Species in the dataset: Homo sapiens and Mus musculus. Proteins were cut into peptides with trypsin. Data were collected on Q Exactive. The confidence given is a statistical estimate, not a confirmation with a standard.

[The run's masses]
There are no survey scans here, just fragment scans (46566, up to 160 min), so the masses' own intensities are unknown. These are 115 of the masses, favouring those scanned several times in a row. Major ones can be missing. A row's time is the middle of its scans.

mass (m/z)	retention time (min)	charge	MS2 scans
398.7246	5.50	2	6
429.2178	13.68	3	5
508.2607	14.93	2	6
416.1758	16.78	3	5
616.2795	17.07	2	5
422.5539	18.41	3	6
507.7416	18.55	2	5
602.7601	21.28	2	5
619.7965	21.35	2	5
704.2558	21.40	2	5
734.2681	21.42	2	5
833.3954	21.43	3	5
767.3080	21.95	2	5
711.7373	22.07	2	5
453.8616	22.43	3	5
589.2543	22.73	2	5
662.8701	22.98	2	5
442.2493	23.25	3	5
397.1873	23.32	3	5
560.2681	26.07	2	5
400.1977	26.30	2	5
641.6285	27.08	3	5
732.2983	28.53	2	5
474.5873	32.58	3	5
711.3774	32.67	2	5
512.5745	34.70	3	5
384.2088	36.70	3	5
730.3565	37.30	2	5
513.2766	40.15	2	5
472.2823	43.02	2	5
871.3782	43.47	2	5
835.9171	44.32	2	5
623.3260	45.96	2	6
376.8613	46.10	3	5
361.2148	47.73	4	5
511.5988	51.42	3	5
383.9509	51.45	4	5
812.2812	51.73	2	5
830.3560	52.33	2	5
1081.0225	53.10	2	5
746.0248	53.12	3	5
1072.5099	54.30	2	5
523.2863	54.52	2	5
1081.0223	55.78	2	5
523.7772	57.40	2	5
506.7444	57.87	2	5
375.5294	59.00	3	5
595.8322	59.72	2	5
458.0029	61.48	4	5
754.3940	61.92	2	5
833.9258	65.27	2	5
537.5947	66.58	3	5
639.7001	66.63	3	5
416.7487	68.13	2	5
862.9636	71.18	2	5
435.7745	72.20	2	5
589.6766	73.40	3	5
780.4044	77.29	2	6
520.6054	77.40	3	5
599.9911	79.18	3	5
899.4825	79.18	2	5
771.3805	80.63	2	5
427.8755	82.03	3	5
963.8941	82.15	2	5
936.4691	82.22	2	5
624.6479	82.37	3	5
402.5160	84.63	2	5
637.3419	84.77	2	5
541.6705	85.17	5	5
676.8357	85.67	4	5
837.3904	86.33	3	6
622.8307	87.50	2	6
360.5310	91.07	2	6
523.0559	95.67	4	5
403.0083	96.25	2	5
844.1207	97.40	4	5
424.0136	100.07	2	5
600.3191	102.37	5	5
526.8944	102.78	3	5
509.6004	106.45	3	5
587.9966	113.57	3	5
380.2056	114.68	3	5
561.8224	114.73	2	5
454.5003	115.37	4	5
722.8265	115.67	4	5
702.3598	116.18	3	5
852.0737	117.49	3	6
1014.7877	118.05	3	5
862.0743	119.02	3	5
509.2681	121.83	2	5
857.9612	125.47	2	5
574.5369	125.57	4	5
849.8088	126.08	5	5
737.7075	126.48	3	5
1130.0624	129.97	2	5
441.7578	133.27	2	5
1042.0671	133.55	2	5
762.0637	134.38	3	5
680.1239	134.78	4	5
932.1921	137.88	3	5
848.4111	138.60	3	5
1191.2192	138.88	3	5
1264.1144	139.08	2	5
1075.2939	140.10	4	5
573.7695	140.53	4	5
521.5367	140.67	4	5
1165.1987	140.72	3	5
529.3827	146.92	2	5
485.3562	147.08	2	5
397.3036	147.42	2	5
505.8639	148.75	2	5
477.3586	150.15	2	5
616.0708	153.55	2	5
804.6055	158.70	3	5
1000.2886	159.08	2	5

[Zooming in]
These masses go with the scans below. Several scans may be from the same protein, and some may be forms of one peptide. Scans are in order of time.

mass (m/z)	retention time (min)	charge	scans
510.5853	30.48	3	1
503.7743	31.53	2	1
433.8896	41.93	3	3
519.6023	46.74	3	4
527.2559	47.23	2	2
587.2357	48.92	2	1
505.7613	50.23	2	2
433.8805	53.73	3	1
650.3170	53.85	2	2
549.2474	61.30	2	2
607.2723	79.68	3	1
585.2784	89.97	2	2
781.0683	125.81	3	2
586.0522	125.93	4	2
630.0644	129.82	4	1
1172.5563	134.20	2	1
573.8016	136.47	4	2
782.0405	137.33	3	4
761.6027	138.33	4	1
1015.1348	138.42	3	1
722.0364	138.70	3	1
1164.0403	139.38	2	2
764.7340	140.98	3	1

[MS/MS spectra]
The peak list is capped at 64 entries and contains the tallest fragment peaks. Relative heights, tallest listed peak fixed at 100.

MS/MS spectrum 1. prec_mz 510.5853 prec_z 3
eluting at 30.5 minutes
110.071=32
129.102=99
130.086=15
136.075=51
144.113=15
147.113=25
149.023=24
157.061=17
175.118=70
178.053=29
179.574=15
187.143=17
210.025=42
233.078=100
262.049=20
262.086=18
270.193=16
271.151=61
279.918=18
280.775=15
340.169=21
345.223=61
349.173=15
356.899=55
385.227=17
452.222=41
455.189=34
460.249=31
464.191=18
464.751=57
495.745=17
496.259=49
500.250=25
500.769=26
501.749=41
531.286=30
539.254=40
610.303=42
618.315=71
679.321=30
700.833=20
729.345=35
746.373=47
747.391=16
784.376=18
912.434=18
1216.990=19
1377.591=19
Assignments: 175.118 y1 +R; 345.223 y3 +GL; 460.249 y4 +D; 531.286 y5 +A; 618.315 y6 +S; 746.373 y7 +Q; 271.151 b2 +RN; 496.259 b4 +PQ; 610.303 b5 +N; 349.173 b6++ +S; 784.376 b7 +S; 912.434 b8 +Q; 270.193 y2-H2O; 729.345 y7-NH3; 679.321 b6-H2O; 340.169 b6-H2O++
Candidates:
#1 RNPQNSSQSADGLR	0.99
Source protein: Splicing factor U2AF 35 kDa subunit (U2AF1, Q01081, Homo sapiens)

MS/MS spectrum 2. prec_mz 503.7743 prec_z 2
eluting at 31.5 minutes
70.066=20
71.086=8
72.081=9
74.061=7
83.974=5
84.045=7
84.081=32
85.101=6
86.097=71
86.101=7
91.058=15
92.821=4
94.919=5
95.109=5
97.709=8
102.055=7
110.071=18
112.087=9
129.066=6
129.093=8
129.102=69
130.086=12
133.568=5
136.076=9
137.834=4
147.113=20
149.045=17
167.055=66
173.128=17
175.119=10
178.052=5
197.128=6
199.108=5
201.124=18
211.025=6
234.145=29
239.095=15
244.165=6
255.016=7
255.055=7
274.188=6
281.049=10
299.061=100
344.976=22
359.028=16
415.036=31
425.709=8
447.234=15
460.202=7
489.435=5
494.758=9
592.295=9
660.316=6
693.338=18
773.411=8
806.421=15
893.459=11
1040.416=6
Assignments: 147.113 y1 +K; 234.145 y2 +S; 592.295 y5 +KDN(deam); 693.338 y6 +T; 806.421 y7 +I; 893.459 y8 +S; 447.234 y8++; 201.124 b2 +LS; 773.411 b7; 129.102 y1-H2O; 130.086 y1-NH3; 173.128 a2; 460.202 TKDN(deam) internal; 74.061 Imm-T; 84.081 Imm-K-NH3; 86.097 Imm-L/I
Candidates:
#1 LSITKDN(deam)SK	0.98
Source protein: CP1-10 heavy chain variable region (CP1-10VH, B5UB62, Mus musculus)

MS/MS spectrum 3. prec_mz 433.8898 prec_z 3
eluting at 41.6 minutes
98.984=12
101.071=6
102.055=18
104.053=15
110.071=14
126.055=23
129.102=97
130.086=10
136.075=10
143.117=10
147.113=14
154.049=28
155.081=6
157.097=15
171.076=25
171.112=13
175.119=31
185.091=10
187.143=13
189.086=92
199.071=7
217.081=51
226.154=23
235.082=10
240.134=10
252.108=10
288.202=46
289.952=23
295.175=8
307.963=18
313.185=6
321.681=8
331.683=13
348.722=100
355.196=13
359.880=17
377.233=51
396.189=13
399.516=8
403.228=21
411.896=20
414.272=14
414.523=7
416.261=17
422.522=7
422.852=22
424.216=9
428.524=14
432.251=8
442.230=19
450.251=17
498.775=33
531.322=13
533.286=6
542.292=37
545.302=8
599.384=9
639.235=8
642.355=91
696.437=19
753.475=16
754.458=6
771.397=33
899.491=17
Assignments: 175.119 y1 +R; 288.202 y2 +L; 416.261 y3 +Q; 545.302 y4 +E; 642.355 y5 +P; 321.681 y5++; 771.397 y6 +E; 899.491 y7 +K; 450.251 y7++; 498.775 y8++ +P; 542.292 y9++ +S; 217.081 b2 +SE; 533.286 y9-H2O++; 199.071 b2-H2O; 189.086 a2; 295.175 SPK-H2O internal; 313.185 SPK internal; 355.196 PKE internal; 442.230 ESPK internal; 101.071 Imm-Q; 102.055 Imm-E
Candidates:
#1 SESPKEPEQLR	0.99
Source protein: Heterogeneous nuclear ribonucleoprotein A1 (HNRNPA1, P09651, Homo sapiens) (or a close relative)

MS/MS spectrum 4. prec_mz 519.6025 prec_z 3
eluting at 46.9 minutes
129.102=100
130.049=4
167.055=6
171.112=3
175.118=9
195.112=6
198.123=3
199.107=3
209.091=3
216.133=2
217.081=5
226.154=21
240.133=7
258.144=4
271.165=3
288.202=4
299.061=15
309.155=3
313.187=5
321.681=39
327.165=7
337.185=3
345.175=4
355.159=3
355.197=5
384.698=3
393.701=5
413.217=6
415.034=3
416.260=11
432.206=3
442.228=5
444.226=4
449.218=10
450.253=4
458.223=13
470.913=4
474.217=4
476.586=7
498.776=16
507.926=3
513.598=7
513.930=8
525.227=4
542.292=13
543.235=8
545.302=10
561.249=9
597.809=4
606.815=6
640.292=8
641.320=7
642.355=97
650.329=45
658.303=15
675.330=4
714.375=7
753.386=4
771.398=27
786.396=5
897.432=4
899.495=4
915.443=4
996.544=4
Against scan 3, this peptide measures about 257.14 Da heavier. Recurring here: scan 3's y4, y5, y5++, y6, y7, y7++, y8++ and y9++. Shifted by that mass: scan 3's b2 to 474.217 (b4 here).
Assignments: 175.118 y1 +R; 288.202 y2 +L; 416.260 y3 +Q; 545.302 y4 +E; 642.355 y5 +P; 321.681 y5++; 771.398 y6 +E; 899.495 y7 +K; 450.253 y7++; 996.544 y8 +P; 498.776 y8++; 542.292 y9++ +S; 606.815 y10++ +E; 650.329 y11++ +S; 714.375 y12++ +K; 476.586 y12+++; 130.049 b1 +(ac)-S; 258.144 b2 +K; 345.175 b3 +S; 474.217 b4 +E; 561.249 b5 +S; 658.303 b6 +P; 786.396 b7 +K; 393.701 b7++; 915.443 b8 +E; 458.223 b8++; 753.386 y6-H2O; 597.809 y10-H2O++; 641.320 y11-H2O++; 240.133 b2-H2O; 327.165 b3-H2O; 543.235 b5-H2O; 640.292 b6-H2O; 384.698 b7-H2O++; 897.432 b8-H2O; 449.218 b8-H2O++; 513.598 precursor-H2O+++; 513.930 precursor-NH3+++; 198.123 KS-H2O internal; 216.133 KS internal; 217.081 SE internal; 226.154 PK internal; 313.187 SPK internal; 337.185 PKE-H2O internal; 355.159 PEQ internal; 355.197 PKE internal; 432.206 KSES internal; 442.228 ESPK internal
Candidates:
#1 (ac)-SKSESPKEPEQLR	0.99
Source protein: Heterogeneous nuclear ribonucleoprotein A1 (HNRNPA1, P09651, Homo sapiens) (or a close relative)

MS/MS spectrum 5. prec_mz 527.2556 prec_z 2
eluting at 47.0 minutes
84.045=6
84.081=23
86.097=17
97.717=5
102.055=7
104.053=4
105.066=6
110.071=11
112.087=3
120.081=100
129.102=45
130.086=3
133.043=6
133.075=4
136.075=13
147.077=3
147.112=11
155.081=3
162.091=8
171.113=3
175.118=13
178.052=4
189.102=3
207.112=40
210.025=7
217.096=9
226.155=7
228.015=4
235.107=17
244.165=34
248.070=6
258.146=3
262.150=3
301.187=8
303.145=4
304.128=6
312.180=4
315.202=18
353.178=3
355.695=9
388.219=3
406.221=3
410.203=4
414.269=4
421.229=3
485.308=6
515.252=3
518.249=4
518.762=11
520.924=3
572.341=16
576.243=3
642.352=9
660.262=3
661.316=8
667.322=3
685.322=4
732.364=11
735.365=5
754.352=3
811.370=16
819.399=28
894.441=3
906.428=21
Assignments: 147.112 y1 +K; 244.165 y2 +P; 315.202 y3 +A; 414.269 y4 +V; 485.308 y5 +A; 572.341 y6 +S; 732.364 y7 +C(cam); 819.399 y8 +S; 410.203 y8++; 906.428 y9 +S; 235.107 b2 +FS; 129.102 y1-H2O; 130.086 y1-NH3; 226.155 y2-H2O; 217.096 b2-H2O; 304.128 b3-H2O; 207.112 a2; 518.249 precursor-H2O++; 171.113 AV internal; 248.070 SC(cam) internal; 258.146 SAV internal; 84.081 Imm-K-NH3; 120.081 Imm-F; 133.043 Imm-C(cam)
Candidates:
#1 FSSC(cam)SAVAPK	0.99
Source protein: Keratin, type II cuticular Hb5 (KRT85, P78386, Homo sapiens) (or a close relative), a common contaminant

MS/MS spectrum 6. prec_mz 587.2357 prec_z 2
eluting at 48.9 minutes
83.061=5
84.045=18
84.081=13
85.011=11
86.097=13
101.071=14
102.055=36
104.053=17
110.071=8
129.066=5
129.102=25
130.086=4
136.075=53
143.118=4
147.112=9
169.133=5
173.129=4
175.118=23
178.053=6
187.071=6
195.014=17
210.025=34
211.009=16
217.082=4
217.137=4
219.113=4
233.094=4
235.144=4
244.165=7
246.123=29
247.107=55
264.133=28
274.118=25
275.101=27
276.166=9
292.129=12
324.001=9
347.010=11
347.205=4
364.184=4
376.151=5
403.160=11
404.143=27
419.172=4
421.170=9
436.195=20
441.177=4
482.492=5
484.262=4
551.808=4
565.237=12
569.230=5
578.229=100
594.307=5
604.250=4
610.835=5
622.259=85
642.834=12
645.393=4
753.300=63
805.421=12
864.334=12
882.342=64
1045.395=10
Assignments: 175.118 y1 +R; 276.166 y2 +T; 436.195 y3 +C(cam); 565.237 y4 +E; 622.259 y5 +G; 753.300 y6 +M; 882.342 y7 +E; 1045.395 y8 +Y; 292.129 b2 +QY; 421.170 b3 +E; 419.172 y3-NH3; 604.250 y5-H2O; 864.334 y7-H2O; 274.118 b2-H2O; 275.101 b2-NH3; 403.160 b3-H2O; 404.143 b3-NH3; 101.071 a1; 264.133 a2; 578.229 precursor-H2O++; 187.071 GE internal; 84.045 Imm-E-H2O; 102.055 Imm-E; 104.053 Imm-M; 136.075 Imm-Y
Candidates:
#1 QYEMGEC(cam)TR	0.99
Source protein: Splicing factor U2AF 35 kDa subunit (U2AF1, Q01081, Homo sapiens) (or a close relative)

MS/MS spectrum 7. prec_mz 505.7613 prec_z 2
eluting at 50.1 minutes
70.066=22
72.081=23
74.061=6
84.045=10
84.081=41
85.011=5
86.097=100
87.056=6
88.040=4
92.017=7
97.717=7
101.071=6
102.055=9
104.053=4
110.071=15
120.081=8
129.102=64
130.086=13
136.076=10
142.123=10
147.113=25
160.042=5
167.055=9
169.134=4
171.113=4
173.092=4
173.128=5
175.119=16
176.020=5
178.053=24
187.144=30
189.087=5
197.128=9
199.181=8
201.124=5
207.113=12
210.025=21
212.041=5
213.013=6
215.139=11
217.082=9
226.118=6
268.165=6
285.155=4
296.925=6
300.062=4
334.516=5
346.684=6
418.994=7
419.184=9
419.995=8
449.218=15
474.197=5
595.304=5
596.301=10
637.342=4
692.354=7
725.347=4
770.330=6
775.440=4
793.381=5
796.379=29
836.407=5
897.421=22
Assignments: 147.113 y1 +K; 596.301 y5; 725.347 y6 +E; 796.379 y7 +A; 897.421 y8 +T; 449.218 y8++; 215.139 b2 +LT; 129.102 y1-H2O; 130.086 y1-NH3; 201.124 y2-NH3; 197.128 b2-H2O; 268.165 b3-H2O; 187.144 a2; 74.061 Imm-T; 84.045 Imm-E-H2O; 84.081 Imm-K-NH3; 86.097 Imm-L/I; 87.056 Imm-N; 102.055 Imm-E
Candidates:
#1 LTAEIENAK plus a sodium ion in place of a proton (+21.982 Da), site not determined	0.90
Source protein: Keratin, type II cuticular Hb5 (KRT85, P78386, Homo sapiens) (or a close relative), a common contaminant

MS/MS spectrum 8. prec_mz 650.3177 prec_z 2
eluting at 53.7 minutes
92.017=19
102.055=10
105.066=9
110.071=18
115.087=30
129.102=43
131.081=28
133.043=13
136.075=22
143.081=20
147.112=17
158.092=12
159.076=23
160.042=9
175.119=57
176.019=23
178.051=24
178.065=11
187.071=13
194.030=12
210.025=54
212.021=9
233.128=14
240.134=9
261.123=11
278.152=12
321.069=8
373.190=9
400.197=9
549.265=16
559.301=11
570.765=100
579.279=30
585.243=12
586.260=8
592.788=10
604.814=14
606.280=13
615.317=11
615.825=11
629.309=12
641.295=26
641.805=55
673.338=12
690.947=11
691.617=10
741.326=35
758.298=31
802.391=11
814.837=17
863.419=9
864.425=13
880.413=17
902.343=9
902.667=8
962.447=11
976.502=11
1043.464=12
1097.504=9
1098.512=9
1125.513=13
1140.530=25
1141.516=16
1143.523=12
Assignments: 175.119 y1 +R; 585.243 y4 +SC(cam)Y; 741.326 y6 +GV; 579.279 y9++ +PYR; 143.081 b2 +AA; 240.134 b3 +P; 559.301 b5 +YR; 962.447 b9; 1125.513 b10 +Y; 158.092 y1-NH3; 880.413 y7-NH3; 1043.464 y8-NH3; 1140.530 y9-NH3; 570.765 y9-NH3++; 606.280 y10-NH3++; 115.087 a2; 641.805 precursor-NH3++; 233.128 PY-CO internal; 261.123 PY internal; 133.043 Imm-C(cam); 136.075 Imm-Y
Candidates:
#1 AAPYRGVSC(cam)YR	0.99
Source protein: Keratin, type II cuticular Hb5 (KRT85, P78386, Homo sapiens) (or a close relative), a common contaminant

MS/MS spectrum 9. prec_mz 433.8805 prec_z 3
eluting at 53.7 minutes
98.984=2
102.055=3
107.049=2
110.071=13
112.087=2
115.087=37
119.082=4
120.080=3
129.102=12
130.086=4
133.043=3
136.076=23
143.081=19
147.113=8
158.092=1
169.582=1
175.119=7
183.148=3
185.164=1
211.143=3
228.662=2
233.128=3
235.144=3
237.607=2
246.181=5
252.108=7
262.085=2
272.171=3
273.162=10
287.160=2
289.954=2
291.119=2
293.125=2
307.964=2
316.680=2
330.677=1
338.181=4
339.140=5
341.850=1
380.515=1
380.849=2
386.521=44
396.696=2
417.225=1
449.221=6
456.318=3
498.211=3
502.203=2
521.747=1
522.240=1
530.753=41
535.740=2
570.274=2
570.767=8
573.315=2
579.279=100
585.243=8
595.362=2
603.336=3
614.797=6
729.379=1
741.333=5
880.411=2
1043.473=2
Same neutral mass as scan 8, in a different charge state and at about the same time. Recurring here: scan 8's b2, y1, y4, y6 and y9++.
Assignments: 175.119 y1 +R; 338.181 y2 +Y; 498.211 y3 +C(cam); 585.243 y4 +S; 293.125 y4++; 741.333 y6 +GV; 449.221 y7++ +R; 530.753 y8++ +Y; 579.279 y9++ +P; 386.521 y9+++; 614.797 y10++ +A; 143.081 b2 +AA; 158.092 y1-NH3; 880.411 y7-NH3; 1043.473 y8-NH3; 521.747 y8-H2O++; 522.240 y8-NH3++; 570.274 y9-H2O++; 570.767 y9-NH3++; 115.087 a2; 417.225 PYR internal; 573.315 PYRGV internal; 112.087 Imm-R-NH3; 133.043 Imm-C(cam); 136.076 Imm-Y
Candidates:
#1 AAPYRGVSC(cam)YR	0.99
Source protein: Keratin, type II cuticular Hb5 (KRT85, P78386, Homo sapiens) (or a close relative), a common contaminant

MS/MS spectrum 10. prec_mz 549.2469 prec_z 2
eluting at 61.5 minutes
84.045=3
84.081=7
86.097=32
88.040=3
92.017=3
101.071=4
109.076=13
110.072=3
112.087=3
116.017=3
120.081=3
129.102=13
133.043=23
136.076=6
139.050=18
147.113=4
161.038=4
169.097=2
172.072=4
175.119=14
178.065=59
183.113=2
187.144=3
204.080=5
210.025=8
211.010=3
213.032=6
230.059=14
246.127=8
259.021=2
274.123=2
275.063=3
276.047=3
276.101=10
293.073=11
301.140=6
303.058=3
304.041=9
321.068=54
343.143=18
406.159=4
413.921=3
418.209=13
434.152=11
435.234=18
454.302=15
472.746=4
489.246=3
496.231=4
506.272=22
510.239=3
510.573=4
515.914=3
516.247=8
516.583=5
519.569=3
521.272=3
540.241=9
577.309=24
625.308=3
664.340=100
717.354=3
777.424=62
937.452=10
Assignments: 175.119 y1 +R; 435.234 y3 +PY; 506.272 y4 +A; 577.309 y5 +A; 664.340 y6 +S; 777.424 y7 +I; 937.452 y8 +C(cam); 321.068 b2 +C(cam)C(cam); 434.152 b3 +I; 418.209 y3-NH3; 489.246 y4-NH3; 303.058 b2-H2O; 133.043 a1; 293.073 a2; 406.159 a3; 540.241 precursor-H2O++; 169.097 AP internal; 246.127 C(cam)I-CO internal; 274.123 C(cam)I internal; 86.097 Imm-L/I; 112.087 Imm-R-NH3; 136.076 Imm-Y
Candidates:
#1 C(cam)C(cam)ISAAPYR	0.99
Source protein: Keratin, type II cuticular Hb5 (KRT85, P78386, Homo sapiens) (or a close relative), a common contaminant

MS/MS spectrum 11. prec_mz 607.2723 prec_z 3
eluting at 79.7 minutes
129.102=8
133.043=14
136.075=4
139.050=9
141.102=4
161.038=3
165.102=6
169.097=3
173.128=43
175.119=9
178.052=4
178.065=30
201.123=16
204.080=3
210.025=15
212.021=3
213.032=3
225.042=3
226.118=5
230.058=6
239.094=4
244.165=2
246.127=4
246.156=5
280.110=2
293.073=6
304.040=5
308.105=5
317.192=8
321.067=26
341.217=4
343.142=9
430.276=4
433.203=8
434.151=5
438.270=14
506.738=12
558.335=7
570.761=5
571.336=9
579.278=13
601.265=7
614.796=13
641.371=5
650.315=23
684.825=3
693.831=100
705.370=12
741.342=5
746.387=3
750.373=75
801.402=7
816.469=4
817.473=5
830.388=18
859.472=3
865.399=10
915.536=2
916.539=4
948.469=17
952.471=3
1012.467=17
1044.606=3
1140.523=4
Against scan 9, the neutral mass is about 520.18 Da heavier. The peaks in common include scan 9's y1, y9++ and y10++.
Assignments: 175.119 y1 +R; 579.278 y9++; 614.796 y10++ +A; 650.315 y11++ +A; 693.831 y12++ +S; 750.373 y13++ +I; 830.388 y14++ +C(cam); 321.067 b2 +C(cam)C(cam); 434.151 b3 +I; 1140.523 y9-NH3; 570.761 y9-NH3++; 684.825 y12-H2O++; 133.043 a1; 293.073 a2; 601.265 precursor-H2O+++; 141.102 AP-CO internal; 169.097 AP internal; 173.128 IS-CO internal; 201.123 IS internal; 136.075 Imm-Y
Candidates:
#1 C(cam)C(cam)ISAAPYRGVSC(cam)YR	0.99
Source protein: Keratin, type II cuticular Hb5 (KRT85, P78386, Homo sapiens) (or a close relative), a common contaminant

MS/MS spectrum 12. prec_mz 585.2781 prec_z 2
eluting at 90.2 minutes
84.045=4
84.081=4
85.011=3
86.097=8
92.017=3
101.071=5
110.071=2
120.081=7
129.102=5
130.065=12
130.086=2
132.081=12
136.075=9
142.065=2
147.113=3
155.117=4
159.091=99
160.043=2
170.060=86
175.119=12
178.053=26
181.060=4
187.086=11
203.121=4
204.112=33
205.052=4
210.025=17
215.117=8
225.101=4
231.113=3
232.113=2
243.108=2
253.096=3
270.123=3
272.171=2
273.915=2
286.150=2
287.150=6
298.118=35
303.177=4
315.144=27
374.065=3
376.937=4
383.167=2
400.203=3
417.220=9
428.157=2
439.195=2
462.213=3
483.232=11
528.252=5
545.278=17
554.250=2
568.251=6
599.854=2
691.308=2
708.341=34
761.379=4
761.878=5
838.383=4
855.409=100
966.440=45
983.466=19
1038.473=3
Assignments: 175.119 y1 +R; 303.177 y2 +Q; 417.220 y3 +N; 545.278 y4 +Q; 708.341 y5 +Y; 855.409 y6 +F; 983.466 y7 +Q; 315.144 b2 +WQ; 462.213 b3 +F; 286.150 y2-NH3; 528.252 y4-NH3; 691.308 y5-NH3; 838.383 y6-NH3; 966.440 y7-NH3; 298.118 b2-NH3; 287.150 a2; 243.108 QN internal; 439.195 QFY internal; 84.045 Imm-Q-NH3; 101.071 Imm-Q; 120.081 Imm-F; 136.075 Imm-Y; 159.091 Imm-W
Candidates:
#1 WQFYQNQR	0.99
Source protein: Keratin, type II cuticular Hb5 (KRT85, P78386, Homo sapiens) (or a close relative), a common contaminant

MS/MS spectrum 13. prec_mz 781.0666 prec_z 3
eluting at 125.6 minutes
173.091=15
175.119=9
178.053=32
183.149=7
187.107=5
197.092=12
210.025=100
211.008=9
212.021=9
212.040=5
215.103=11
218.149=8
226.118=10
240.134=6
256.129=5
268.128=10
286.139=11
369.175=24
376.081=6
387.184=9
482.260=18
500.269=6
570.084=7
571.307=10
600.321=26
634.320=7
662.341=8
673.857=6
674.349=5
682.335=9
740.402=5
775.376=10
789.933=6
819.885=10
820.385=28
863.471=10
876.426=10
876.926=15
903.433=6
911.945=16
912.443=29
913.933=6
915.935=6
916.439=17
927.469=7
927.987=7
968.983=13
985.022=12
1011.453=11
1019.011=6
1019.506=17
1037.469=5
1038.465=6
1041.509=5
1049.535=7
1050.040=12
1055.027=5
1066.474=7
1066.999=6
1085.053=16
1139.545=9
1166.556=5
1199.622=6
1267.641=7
Assignments: 175.119 y1 +R; 682.335 y5; 1011.453 y8 +DVD; 1139.545 y9 +K; 1267.641 y10 +K; 634.320 y10++; 740.402 y12++ +VL; 789.933 y13++ +V; 863.471 y14++ +F; 927.987 y15++ +E; 985.022 y16++ +N; 1049.535 y17++ +E; 1085.053 y18++ +A; 173.091 b2 +AT; 226.118 b3-H2O; 1050.040 y17++ M+1
Candidates:
#1 ATAENEFVVLKKDVDC(cam)AYLR	0.99
Source protein: Keratin, type II cuticular Hb5 (KRT85, P78386, Homo sapiens) (or a close relative), a common contaminant

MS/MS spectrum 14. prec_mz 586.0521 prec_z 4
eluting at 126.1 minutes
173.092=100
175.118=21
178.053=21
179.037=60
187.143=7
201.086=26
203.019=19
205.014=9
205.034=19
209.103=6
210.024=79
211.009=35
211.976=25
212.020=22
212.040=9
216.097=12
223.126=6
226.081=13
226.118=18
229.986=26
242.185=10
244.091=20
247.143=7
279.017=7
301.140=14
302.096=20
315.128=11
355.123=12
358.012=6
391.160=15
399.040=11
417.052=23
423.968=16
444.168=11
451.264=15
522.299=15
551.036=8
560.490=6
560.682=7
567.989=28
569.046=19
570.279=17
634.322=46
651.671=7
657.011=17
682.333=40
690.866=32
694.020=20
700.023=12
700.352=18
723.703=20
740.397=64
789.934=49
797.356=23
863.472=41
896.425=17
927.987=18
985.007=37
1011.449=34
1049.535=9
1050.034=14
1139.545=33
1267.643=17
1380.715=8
The same neutral mass as scan 13, at another charge and at about the same time. Shared peaks include that scan's y10, y10++, y12++, y13++, y14++, y15++, y16++ and y17++.
Assignments: 175.118 y1 +R; 451.264 y3 +YL; 522.299 y4 +A; 682.333 y5 +C(cam); 797.356 y6 +D; 896.425 y7 +V; 1011.449 y8 +D; 1139.545 y9 +K; 570.279 y9++; 1267.643 y10 +K; 634.322 y10++; 1380.715 y11 +L; 690.866 y11++; 740.397 y12++ +V; 789.934 y13++ +V; 863.472 y14++ +F; 927.987 y15++ +E; 985.007 y16++ +N; 657.011 y16+++; 1049.535 y17++ +E; 700.023 y17+++; 723.703 y18+++ +A; 173.092 b2 +AT; 226.118 b3-H2O; 201.086 AE internal; 216.097 EN-CO internal; 226.081 EN-H2O internal; 242.185 LK internal; 244.091 EN internal; 247.143 FV internal; 315.128 AEN internal; 391.160 NEF internal; 444.168 AENE internal; 700.352 y17+++ M+1; 1050.034 y17++ M+1
Candidates:
#1 ATAENEFVVLKKDVDC(cam)AYLR	0.99
Source protein: Keratin, type II cuticular Hb5 (KRT85, P78386, Homo sapiens) (or a close relative), a common contaminant

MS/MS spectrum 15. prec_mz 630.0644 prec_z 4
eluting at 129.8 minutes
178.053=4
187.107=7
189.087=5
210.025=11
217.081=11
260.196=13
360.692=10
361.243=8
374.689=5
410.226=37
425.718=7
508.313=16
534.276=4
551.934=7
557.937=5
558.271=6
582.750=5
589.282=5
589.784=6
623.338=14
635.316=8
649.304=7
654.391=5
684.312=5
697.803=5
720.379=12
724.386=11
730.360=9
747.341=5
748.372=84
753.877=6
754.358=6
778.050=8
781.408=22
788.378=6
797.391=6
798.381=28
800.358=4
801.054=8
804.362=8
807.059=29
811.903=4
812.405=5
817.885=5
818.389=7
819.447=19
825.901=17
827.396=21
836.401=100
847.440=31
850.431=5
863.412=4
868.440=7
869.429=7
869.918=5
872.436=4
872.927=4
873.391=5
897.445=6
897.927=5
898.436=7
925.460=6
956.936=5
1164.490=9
Assignments: no ion series assigned
Candidates: none found

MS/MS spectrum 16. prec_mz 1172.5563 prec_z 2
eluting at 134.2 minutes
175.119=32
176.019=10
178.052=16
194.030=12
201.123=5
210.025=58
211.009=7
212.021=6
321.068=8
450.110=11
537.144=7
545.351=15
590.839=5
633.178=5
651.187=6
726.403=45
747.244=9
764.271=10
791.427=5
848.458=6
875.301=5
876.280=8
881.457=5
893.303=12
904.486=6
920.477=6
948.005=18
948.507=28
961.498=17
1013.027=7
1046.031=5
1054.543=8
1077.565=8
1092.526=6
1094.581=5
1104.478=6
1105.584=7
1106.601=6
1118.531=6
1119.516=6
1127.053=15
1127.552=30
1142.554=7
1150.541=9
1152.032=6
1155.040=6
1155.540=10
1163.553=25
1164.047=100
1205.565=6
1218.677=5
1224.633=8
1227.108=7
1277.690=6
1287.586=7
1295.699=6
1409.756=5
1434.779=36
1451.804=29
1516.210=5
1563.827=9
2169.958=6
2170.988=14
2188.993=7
Assignments: 175.119 y1 +R; 545.351 y4 +TLR; 1094.581 y9; 1451.804 y12 +PLF; 726.403 y12++; 904.486 y15++ +NLE; 948.005 y16++ +S; 1092.526 y18++ +C(cam)E; 321.068 b2 +C(cam)C(cam); 450.110 b3 +E; 537.144 b4 +S; 651.187 b5 +N; 764.271 b6 +L; 893.303 b7 +E; 2169.958 b18; 1077.565 y9-NH3; 1224.633 y10-NH3; 1434.779 y12-NH3; 1563.827 y13-NH3; 633.178 b5-H2O; 747.244 b6-NH3; 875.301 b7-H2O; 876.280 b7-NH3; 1163.553 precursor-H2O++; 1164.047 precursor-NH3++; 948.507 y16++ M+1
Candidates:
#1 C(cam)C(cam)ESNLEPLFSGYIETLRR	0.99
Source protein: Keratin, type II cuticular Hb5 (KRT85, P78386, Homo sapiens) (or a close relative), a common contaminant

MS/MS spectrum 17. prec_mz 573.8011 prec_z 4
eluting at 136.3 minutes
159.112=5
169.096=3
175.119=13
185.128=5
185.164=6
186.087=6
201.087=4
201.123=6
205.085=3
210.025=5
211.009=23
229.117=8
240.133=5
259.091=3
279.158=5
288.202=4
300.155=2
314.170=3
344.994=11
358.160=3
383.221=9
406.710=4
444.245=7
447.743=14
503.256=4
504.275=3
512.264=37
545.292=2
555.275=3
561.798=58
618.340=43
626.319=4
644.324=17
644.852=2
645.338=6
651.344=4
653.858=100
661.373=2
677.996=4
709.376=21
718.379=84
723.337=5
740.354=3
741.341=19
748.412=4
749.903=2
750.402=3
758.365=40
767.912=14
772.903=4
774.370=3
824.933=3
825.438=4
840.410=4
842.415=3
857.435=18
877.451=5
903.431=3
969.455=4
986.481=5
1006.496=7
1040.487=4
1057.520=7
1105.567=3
Assignments: 175.119 y1 +R; 383.221 y6++; 447.743 y7++ +E; 512.264 y8++ +E; 561.798 y9++ +V; 618.340 y10++ +L; 653.858 y11++ +A; 718.379 y12++ +E; 767.912 y13++ +V; 824.933 y14++ +N; 444.245 b4; 644.324 b6 +EA; 758.365 b7 +N; 857.435 b8 +V; 986.481 b9 +E; 1057.520 b10 +A; 661.373 y5-NH3; 748.412 y6-NH3; 877.451 y7-NH3; 1006.496 y8-NH3; 503.256 y8-H2O++; 1105.567 y9-NH3; 644.852 y11-H2O++; 709.376 y12-H2O++; 555.275 b5-H2O; 626.319 b6-H2O; 740.354 b7-H2O; 741.341 b7-NH3; 840.410 b8-NH3; 969.455 b9-NH3; 1040.487 b10-NH3; 185.128 AL internal; 186.087 AN internal; 201.087 EA internal; 201.123 DL-CO internal; 229.117 DL internal; 259.091 EE internal; 300.155 VEA internal; 314.170 LEA internal; 358.160 DLE internal; 825.438 y14++ M+1
Candidates:
#1 KSDLEANVEALVEESSFLRR	0.99
Source protein: Keratin, type II cuticular Hb5 (KRT85, P78386, Homo sapiens) (or a close relative), a common contaminant

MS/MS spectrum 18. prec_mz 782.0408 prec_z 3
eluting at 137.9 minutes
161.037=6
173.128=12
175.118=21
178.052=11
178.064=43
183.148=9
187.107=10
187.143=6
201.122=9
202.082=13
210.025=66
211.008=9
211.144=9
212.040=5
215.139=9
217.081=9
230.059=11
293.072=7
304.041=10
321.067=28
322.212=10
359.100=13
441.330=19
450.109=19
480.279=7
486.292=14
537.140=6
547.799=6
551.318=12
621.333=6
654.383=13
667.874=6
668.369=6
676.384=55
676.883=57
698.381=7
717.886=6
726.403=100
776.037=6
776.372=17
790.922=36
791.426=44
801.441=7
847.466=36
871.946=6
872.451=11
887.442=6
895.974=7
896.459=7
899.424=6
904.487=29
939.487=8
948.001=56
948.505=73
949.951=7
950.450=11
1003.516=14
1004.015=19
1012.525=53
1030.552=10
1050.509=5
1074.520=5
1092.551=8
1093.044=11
Same neutral mass as scan 16, in a different charge state, but 4 min later. The peaks in common include scan 16's b2, b3, b4, y1, y12++, y15++ and y16++.
Assignments: 175.118 y1 +R; 547.799 y9++; 621.333 y10++ +F; 726.403 y12++ +PL; 790.922 y13++ +E; 847.466 y14++ +L; 904.487 y15++ +N; 948.001 y16++ +S; 1012.525 y17++ +E; 321.067 b2 +C(cam)C(cam); 450.109 b3 +E; 537.140 b4 +S; 717.886 y12-NH3++; 895.974 y15-NH3++; 939.487 y16-NH3++; 1003.516 y17-H2O++; 1004.015 y17-NH3++; 293.072 a2; 776.037 precursor-H2O+++; 183.148 PL-CO internal; 187.143 TL-CO internal; 202.082 SN internal; 211.144 PL internal; 215.139 TL internal; 217.081 ES internal; 791.426 y13++ M+1; 948.505 y16++ M+1
Candidates:
#1 C(cam)C(cam)ESNLEPLFSGYIETLRR	0.99
Source protein: Keratin, type II cuticular Hb5 (KRT85, P78386, Homo sapiens) (or a close relative), a common contaminant

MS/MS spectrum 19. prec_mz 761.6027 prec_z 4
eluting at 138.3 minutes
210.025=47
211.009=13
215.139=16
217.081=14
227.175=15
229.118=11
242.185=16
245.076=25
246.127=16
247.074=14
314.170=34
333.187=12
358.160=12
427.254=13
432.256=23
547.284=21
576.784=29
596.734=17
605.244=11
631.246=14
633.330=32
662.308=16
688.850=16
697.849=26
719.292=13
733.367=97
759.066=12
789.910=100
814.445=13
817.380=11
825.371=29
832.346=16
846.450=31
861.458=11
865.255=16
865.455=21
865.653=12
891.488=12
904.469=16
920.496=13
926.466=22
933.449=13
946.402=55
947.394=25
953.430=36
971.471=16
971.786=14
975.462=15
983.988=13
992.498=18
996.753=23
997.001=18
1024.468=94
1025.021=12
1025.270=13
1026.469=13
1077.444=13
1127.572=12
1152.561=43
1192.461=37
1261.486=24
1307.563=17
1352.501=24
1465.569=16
Assignments: 333.187 y3 +ASR; 432.256 y4 +V; 547.284 y5 +D; 662.308 y6 +D; 825.371 y7 +Y; 953.430 y8 +Q; 1024.468 y9 +A; 1152.561 y10 +K; 576.784 y10++; 633.330 y11++ +I; 697.849 y12++ +E; 733.367 y13++ +A; 789.910 y14++ +I; 846.450 y15++ +I; 926.466 y16++ +C(cam); 983.988 y17++ +D; 247.074 b2 +MD; 946.402 b8; 1077.444 b9 +M; 1192.461 b10 +D; 596.734 b10++; 1352.501 b11 +C(cam); 975.462 y17-NH3++; 227.175 II internal; 229.118 DL internal; 242.185 IK internal; 314.170 IAE internal; 427.254 IIAE internal
Candidates:
#1 MDNSRDLNMDC(cam)IIAEIKAQYDDVASR	0.99
Source protein: Keratin, type II cuticular Hb5 (KRT85, P78386, Homo sapiens) (or a close relative), a common contaminant

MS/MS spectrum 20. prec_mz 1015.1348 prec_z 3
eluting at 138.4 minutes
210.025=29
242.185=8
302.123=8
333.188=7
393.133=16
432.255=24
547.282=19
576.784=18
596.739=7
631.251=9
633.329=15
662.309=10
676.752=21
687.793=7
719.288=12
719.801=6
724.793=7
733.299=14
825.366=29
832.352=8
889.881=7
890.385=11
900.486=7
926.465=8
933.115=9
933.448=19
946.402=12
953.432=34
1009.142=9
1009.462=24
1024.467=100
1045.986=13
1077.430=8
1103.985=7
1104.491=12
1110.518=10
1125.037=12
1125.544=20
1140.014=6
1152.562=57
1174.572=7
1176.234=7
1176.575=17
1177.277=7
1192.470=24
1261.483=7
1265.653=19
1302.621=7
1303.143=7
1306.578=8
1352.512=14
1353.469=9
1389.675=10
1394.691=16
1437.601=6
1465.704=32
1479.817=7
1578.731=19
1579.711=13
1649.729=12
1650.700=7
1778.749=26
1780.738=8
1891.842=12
Same neutral mass as scan 19, at another charge and at about the same time. Shared peaks include scan 19's y6, y7, y8, y9, y10, y10++, y11++ and y16++.
Assignments: 333.188 y3 +ASR; 432.255 y4 +V; 547.282 y5 +D; 662.309 y6 +D; 825.366 y7 +Y; 953.432 y8 +Q; 1024.467 y9 +A; 1152.562 y10 +K; 576.784 y10++; 1265.653 y11 +I; 633.329 y11++; 1394.691 y12 +E; 1465.704 y13 +A; 926.465 y16++ +C(cam)II; 933.115 y24+++; 719.288 b6; 832.352 b7 +L; 946.402 b8 +N; 1077.430 b9 +M; 1192.470 b10 +D; 596.739 b10++; 1352.512 b11 +C(cam); 676.752 b11++; 733.299 b12++ +I; 1649.729 b14 +IA; 1778.749 b15 +E; 889.881 b15++; 1891.842 b16 +I; 1045.986 b18++ +KA; 1306.578 b22++; 724.793 b12-NH3++; 1009.142 precursor-H2O+++; 1009.462 precursor-NH3+++; 242.185 IK internal; 890.385 b15++ M+1; 933.448 y24+++ M+1
Candidates:
#1 MDNSRDLNMDC(cam)IIAEIKAQYDDVASR	0.99
Source protein: Keratin, type II cuticular Hb5 (KRT85, P78386, Homo sapiens) (or a close relative), a common contaminant

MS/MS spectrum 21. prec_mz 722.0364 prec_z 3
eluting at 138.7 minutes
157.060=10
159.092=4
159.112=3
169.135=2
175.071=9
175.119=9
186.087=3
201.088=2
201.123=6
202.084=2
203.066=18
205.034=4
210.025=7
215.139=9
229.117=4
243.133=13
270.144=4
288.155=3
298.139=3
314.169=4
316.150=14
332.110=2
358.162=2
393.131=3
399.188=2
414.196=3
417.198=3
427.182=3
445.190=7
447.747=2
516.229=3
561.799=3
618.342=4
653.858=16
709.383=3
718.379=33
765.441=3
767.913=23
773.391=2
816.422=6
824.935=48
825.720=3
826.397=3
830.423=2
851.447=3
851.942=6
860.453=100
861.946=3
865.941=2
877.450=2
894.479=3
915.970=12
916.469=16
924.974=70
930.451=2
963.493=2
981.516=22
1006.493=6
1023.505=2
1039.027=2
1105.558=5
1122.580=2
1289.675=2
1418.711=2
Compared with scan 17, this peptide measures about 128.09 Da lighter. Recurring here: scan 17's y1, y7++, y9++, y10++, y11++, y12++, y13++ and y14++. Moved by the same mass: that scan's b4 to 316.150 (b3 here), b6 to 516.229 (b5 here).
Assignments: 175.119 y1 +R; 765.441 y6; 894.479 y7 +E; 447.747 y7++; 1122.580 y9 +VE; 561.799 y9++; 618.342 y10++ +L; 653.858 y11++ +A; 718.379 y12++ +E; 767.913 y13++ +V; 824.935 y14++ +N; 860.453 y15++ +A; 924.974 y16++ +E; 981.516 y17++ +L; 1039.027 y18++ +D; 203.066 b2 +SD; 316.150 b3 +L; 445.190 b4 +E; 516.229 b5 +A; 877.450 y7-NH3; 1006.493 y8-NH3; 1105.558 y9-NH3; 1289.675 y11-NH3; 816.422 y14-NH3++; 851.447 y15-H2O++; 851.942 y15-NH3++; 915.970 y16-H2O++; 916.469 y16-NH3++; 298.139 b3-H2O; 427.182 b4-H2O; 175.071 a2; 288.155 a3; 417.198 a4; 186.087 AN internal; 201.088 EA internal; 201.123 DL-CO internal; 215.139 LE-CO internal; 229.117 DL internal; 243.133 LE internal; 314.169 LEA internal; 358.162 DLE internal; 414.196 EANV internal
Candidates:
#1 SDLEANVEALVEESSFLRR	0.99
Source protein: Keratin, type II cuticular Hb5 (KRT85, P78386, Homo sapiens) (or a close relative), a common contaminant

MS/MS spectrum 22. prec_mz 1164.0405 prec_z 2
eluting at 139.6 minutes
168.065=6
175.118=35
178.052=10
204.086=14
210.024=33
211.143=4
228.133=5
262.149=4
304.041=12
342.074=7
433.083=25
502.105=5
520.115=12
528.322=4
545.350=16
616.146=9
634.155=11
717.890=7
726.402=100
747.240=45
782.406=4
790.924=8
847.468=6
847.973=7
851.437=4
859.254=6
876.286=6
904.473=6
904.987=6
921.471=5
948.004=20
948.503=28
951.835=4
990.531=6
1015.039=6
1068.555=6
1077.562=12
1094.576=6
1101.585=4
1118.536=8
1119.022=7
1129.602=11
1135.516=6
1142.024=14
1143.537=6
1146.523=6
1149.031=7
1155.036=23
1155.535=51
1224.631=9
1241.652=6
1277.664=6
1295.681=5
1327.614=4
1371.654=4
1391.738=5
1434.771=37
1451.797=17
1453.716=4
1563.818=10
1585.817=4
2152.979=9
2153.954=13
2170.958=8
Compared with scan 16, the neutral mass is about 17.03 Da lighter. Shared peaks include scan 16's y1, y4, y12, y12++ and y16++. Moved by the same mass: that scan's b2 to 304.041, b3 to 433.083, b4 to 520.115, b5 to 634.155, b6 to 747.240.
Assignments: 175.118 y1 +R; 545.350 y4 +TLR; 1241.652 y10; 1451.797 y12 +PL; 726.402 y12++; 790.924 y13++ +E; 847.468 y14++ +L; 948.004 y16++ +SN; 304.041 b2 +C(pyrocam)C(cam); 433.083 b3 +E; 520.115 b4 +S; 634.155 b5 +N; 747.240 b6 +L; 876.286 b7 +E; 2152.979 b18; 528.322 y4-NH3; 990.531 y8-NH3; 1077.562 y9-NH3; 1224.631 y10-NH3; 1434.771 y12-NH3; 717.890 y12-NH3++; 1563.818 y13-NH3; 782.406 y13-NH3++; 502.105 b4-H2O; 616.146 b5-H2O; 859.254 b7-NH3; 1155.036 precursor-H2O++; 1155.535 precursor-NH3++; 211.143 PL internal; 228.133 NL internal; 847.973 y14++ M+1; 948.503 y16++ M+1
Candidates:
#1 C(pyrocam)C(cam)ESNLEPLFSGYIETLRR	0.90
Source protein: Keratin, type II cuticular Hb5 (KRT85, P78386, Homo sapiens) (or a close relative), a common contaminant

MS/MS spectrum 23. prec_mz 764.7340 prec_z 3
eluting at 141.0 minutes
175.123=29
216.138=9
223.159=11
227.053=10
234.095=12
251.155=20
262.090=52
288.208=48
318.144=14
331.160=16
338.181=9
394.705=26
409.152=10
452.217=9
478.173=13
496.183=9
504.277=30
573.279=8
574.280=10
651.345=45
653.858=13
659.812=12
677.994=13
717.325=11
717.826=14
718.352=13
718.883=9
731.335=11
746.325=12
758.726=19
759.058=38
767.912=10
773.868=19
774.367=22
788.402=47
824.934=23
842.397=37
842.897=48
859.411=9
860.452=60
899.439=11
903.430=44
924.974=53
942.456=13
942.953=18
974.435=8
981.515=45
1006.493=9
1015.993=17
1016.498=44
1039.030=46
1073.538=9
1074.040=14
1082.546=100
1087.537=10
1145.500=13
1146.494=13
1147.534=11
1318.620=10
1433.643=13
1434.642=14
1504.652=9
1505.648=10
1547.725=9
Same neutral mass as scan 17, in a different charge state, but 5 min later. Recurring here: scan 17's y11++, y13++ and y14++.
Assignments: 653.858 y11++; 767.912 y13++ +VE; 824.934 y14++ +N; 860.452 y15++ +A; 924.974 y16++ +E; 981.515 y17++ +L; 1039.030 y18++ +D; 1082.546 y19++ +S; 331.160 b3 +KSD; 1006.493 y8-NH3; 1073.538 y19-H2O++; 1074.040 y19-NH3++; 842.397 b16-H2O++; 842.897 b16-NH3++; 758.726 precursor-H2O+++; 759.058 precursor-NH3+++
Candidates:
#1 KSDLEANVEALVEESSFLRR	0.90
Source protein: Keratin, type II cuticular Hb5 (KRT85, P78386, Homo sapiens) (or a close relative), a common contaminant
Likely also present: TC(cam)FSLHLDGNMLDHFSELR (3+), giving 409.152 b3; 496.183 b4; 504.277 y4; 651.345 y5; 746.325 b6; 788.402 y6; 859.411 b7; 903.430 y7; 974.435 b8; 1145.500 b10; 1318.620 y11; 1433.643 y12; 1504.652 b13

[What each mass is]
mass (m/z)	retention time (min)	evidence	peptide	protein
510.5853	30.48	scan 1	RNPQNSSQSADGLR	U2AF1
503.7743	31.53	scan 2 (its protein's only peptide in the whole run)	LSITKDN(deam)SK	CP1-10VH (rests on one peptide)
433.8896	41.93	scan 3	SESPKEPEQLR	HNRNPA1 (or a close relative)
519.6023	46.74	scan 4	(ac)-SKSESPKEPEQLR	HNRNPA1 (or a close relative)
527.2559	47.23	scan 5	FSSC(cam)SAVAPK	KRT85 of Homo sapiens (or a close relative), a contaminant
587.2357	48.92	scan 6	QYEMGEC(cam)TR	U2AF1 (or a close relative)
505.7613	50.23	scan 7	LTAEIENAK and a sodium ion in place of a proton (+21.982 Da), position not fixed by the fragments	KRT85 of Homo sapiens (or a close relative), a contaminant
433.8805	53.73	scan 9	AAPYRGVSC(cam)YR	KRT85 of Homo sapiens (or a close relative), a contaminant
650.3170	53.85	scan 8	AAPYRGVSC(cam)YR	KRT85 of Homo sapiens (or a close relative), a contaminant
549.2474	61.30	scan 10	C(cam)C(cam)ISAAPYR	KRT85 of Homo sapiens (or a close relative), a contaminant
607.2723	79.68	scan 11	C(cam)C(cam)ISAAPYRGVSC(cam)YR	KRT85 of Homo sapiens (or a close relative), a contaminant
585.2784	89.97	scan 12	WQFYQNQR	KRT85 of Homo sapiens (or a close relative), a contaminant
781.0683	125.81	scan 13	ATAENEFVVLKKDVDC(cam)AYLR	KRT85 of Homo sapiens (or a close relative), a contaminant
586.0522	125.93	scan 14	ATAENEFVVLKKDVDC(cam)AYLR	KRT85 of Homo sapiens (or a close relative), a contaminant
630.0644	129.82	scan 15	not assigned	-
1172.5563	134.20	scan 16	C(cam)C(cam)ESNLEPLFSGYIETLRR	KRT85 of Homo sapiens (or a close relative), a contaminant
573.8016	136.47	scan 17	KSDLEANVEALVEESSFLRR	KRT85 of Homo sapiens (or a close relative), a contaminant
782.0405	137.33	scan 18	C(cam)C(cam)ESNLEPLFSGYIETLRR	KRT85 of Homo sapiens (or a close relative), a contaminant
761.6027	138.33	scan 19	MDNSRDLNMDC(cam)IIAEIKAQYDDVASR	KRT85 of Homo sapiens (or a close relative), a contaminant
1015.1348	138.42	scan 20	MDNSRDLNMDC(cam)IIAEIKAQYDDVASR	KRT85 of Homo sapiens (or a close relative), a contaminant
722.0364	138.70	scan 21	SDLEANVEALVEESSFLRR	KRT85 of Homo sapiens (or a close relative), a contaminant
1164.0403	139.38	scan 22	C(pyrocam)C(cam)ESNLEPLFSGYIETLRR	KRT85 of Homo sapiens (or a close relative), a contaminant
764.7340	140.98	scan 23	KSDLEANVEALVEESSFLRR	KRT85 of Homo sapiens (or a close relative), a contaminant

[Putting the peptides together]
- Scans 1 and 6: 2 peptides of Splicing factor U2AF 35 kDa subunit (U2AF1, Q01081, Homo sapiens). These scans cover residues 53-66 and 157-165 of its 240 residues. 1 of the peptides could also come from a close relative.
- Scans 3 and 4: 2 peptides of Heterogeneous nuclear ribonucleoprotein A1 (HNRNPA1, P09651, Homo sapiens). These scans cover residues 2-14 of its 372 residues. Each could also come from a close relative.
- Scans 5, 7, 8, 9, 10, 11, 12, 13, 14, 16, 17, 18, 19, 20, 21, 22 and 23: 11 peptides of Keratin, type II cuticular Hb5 (KRT85, P78386, Homo sapiens), a common contaminant. These scans cover residues 18-27, 32-46, 155-181, 219-258, 280-305 and 349-357 of its 507 residues. 2 of the peptides could also come from a close relative.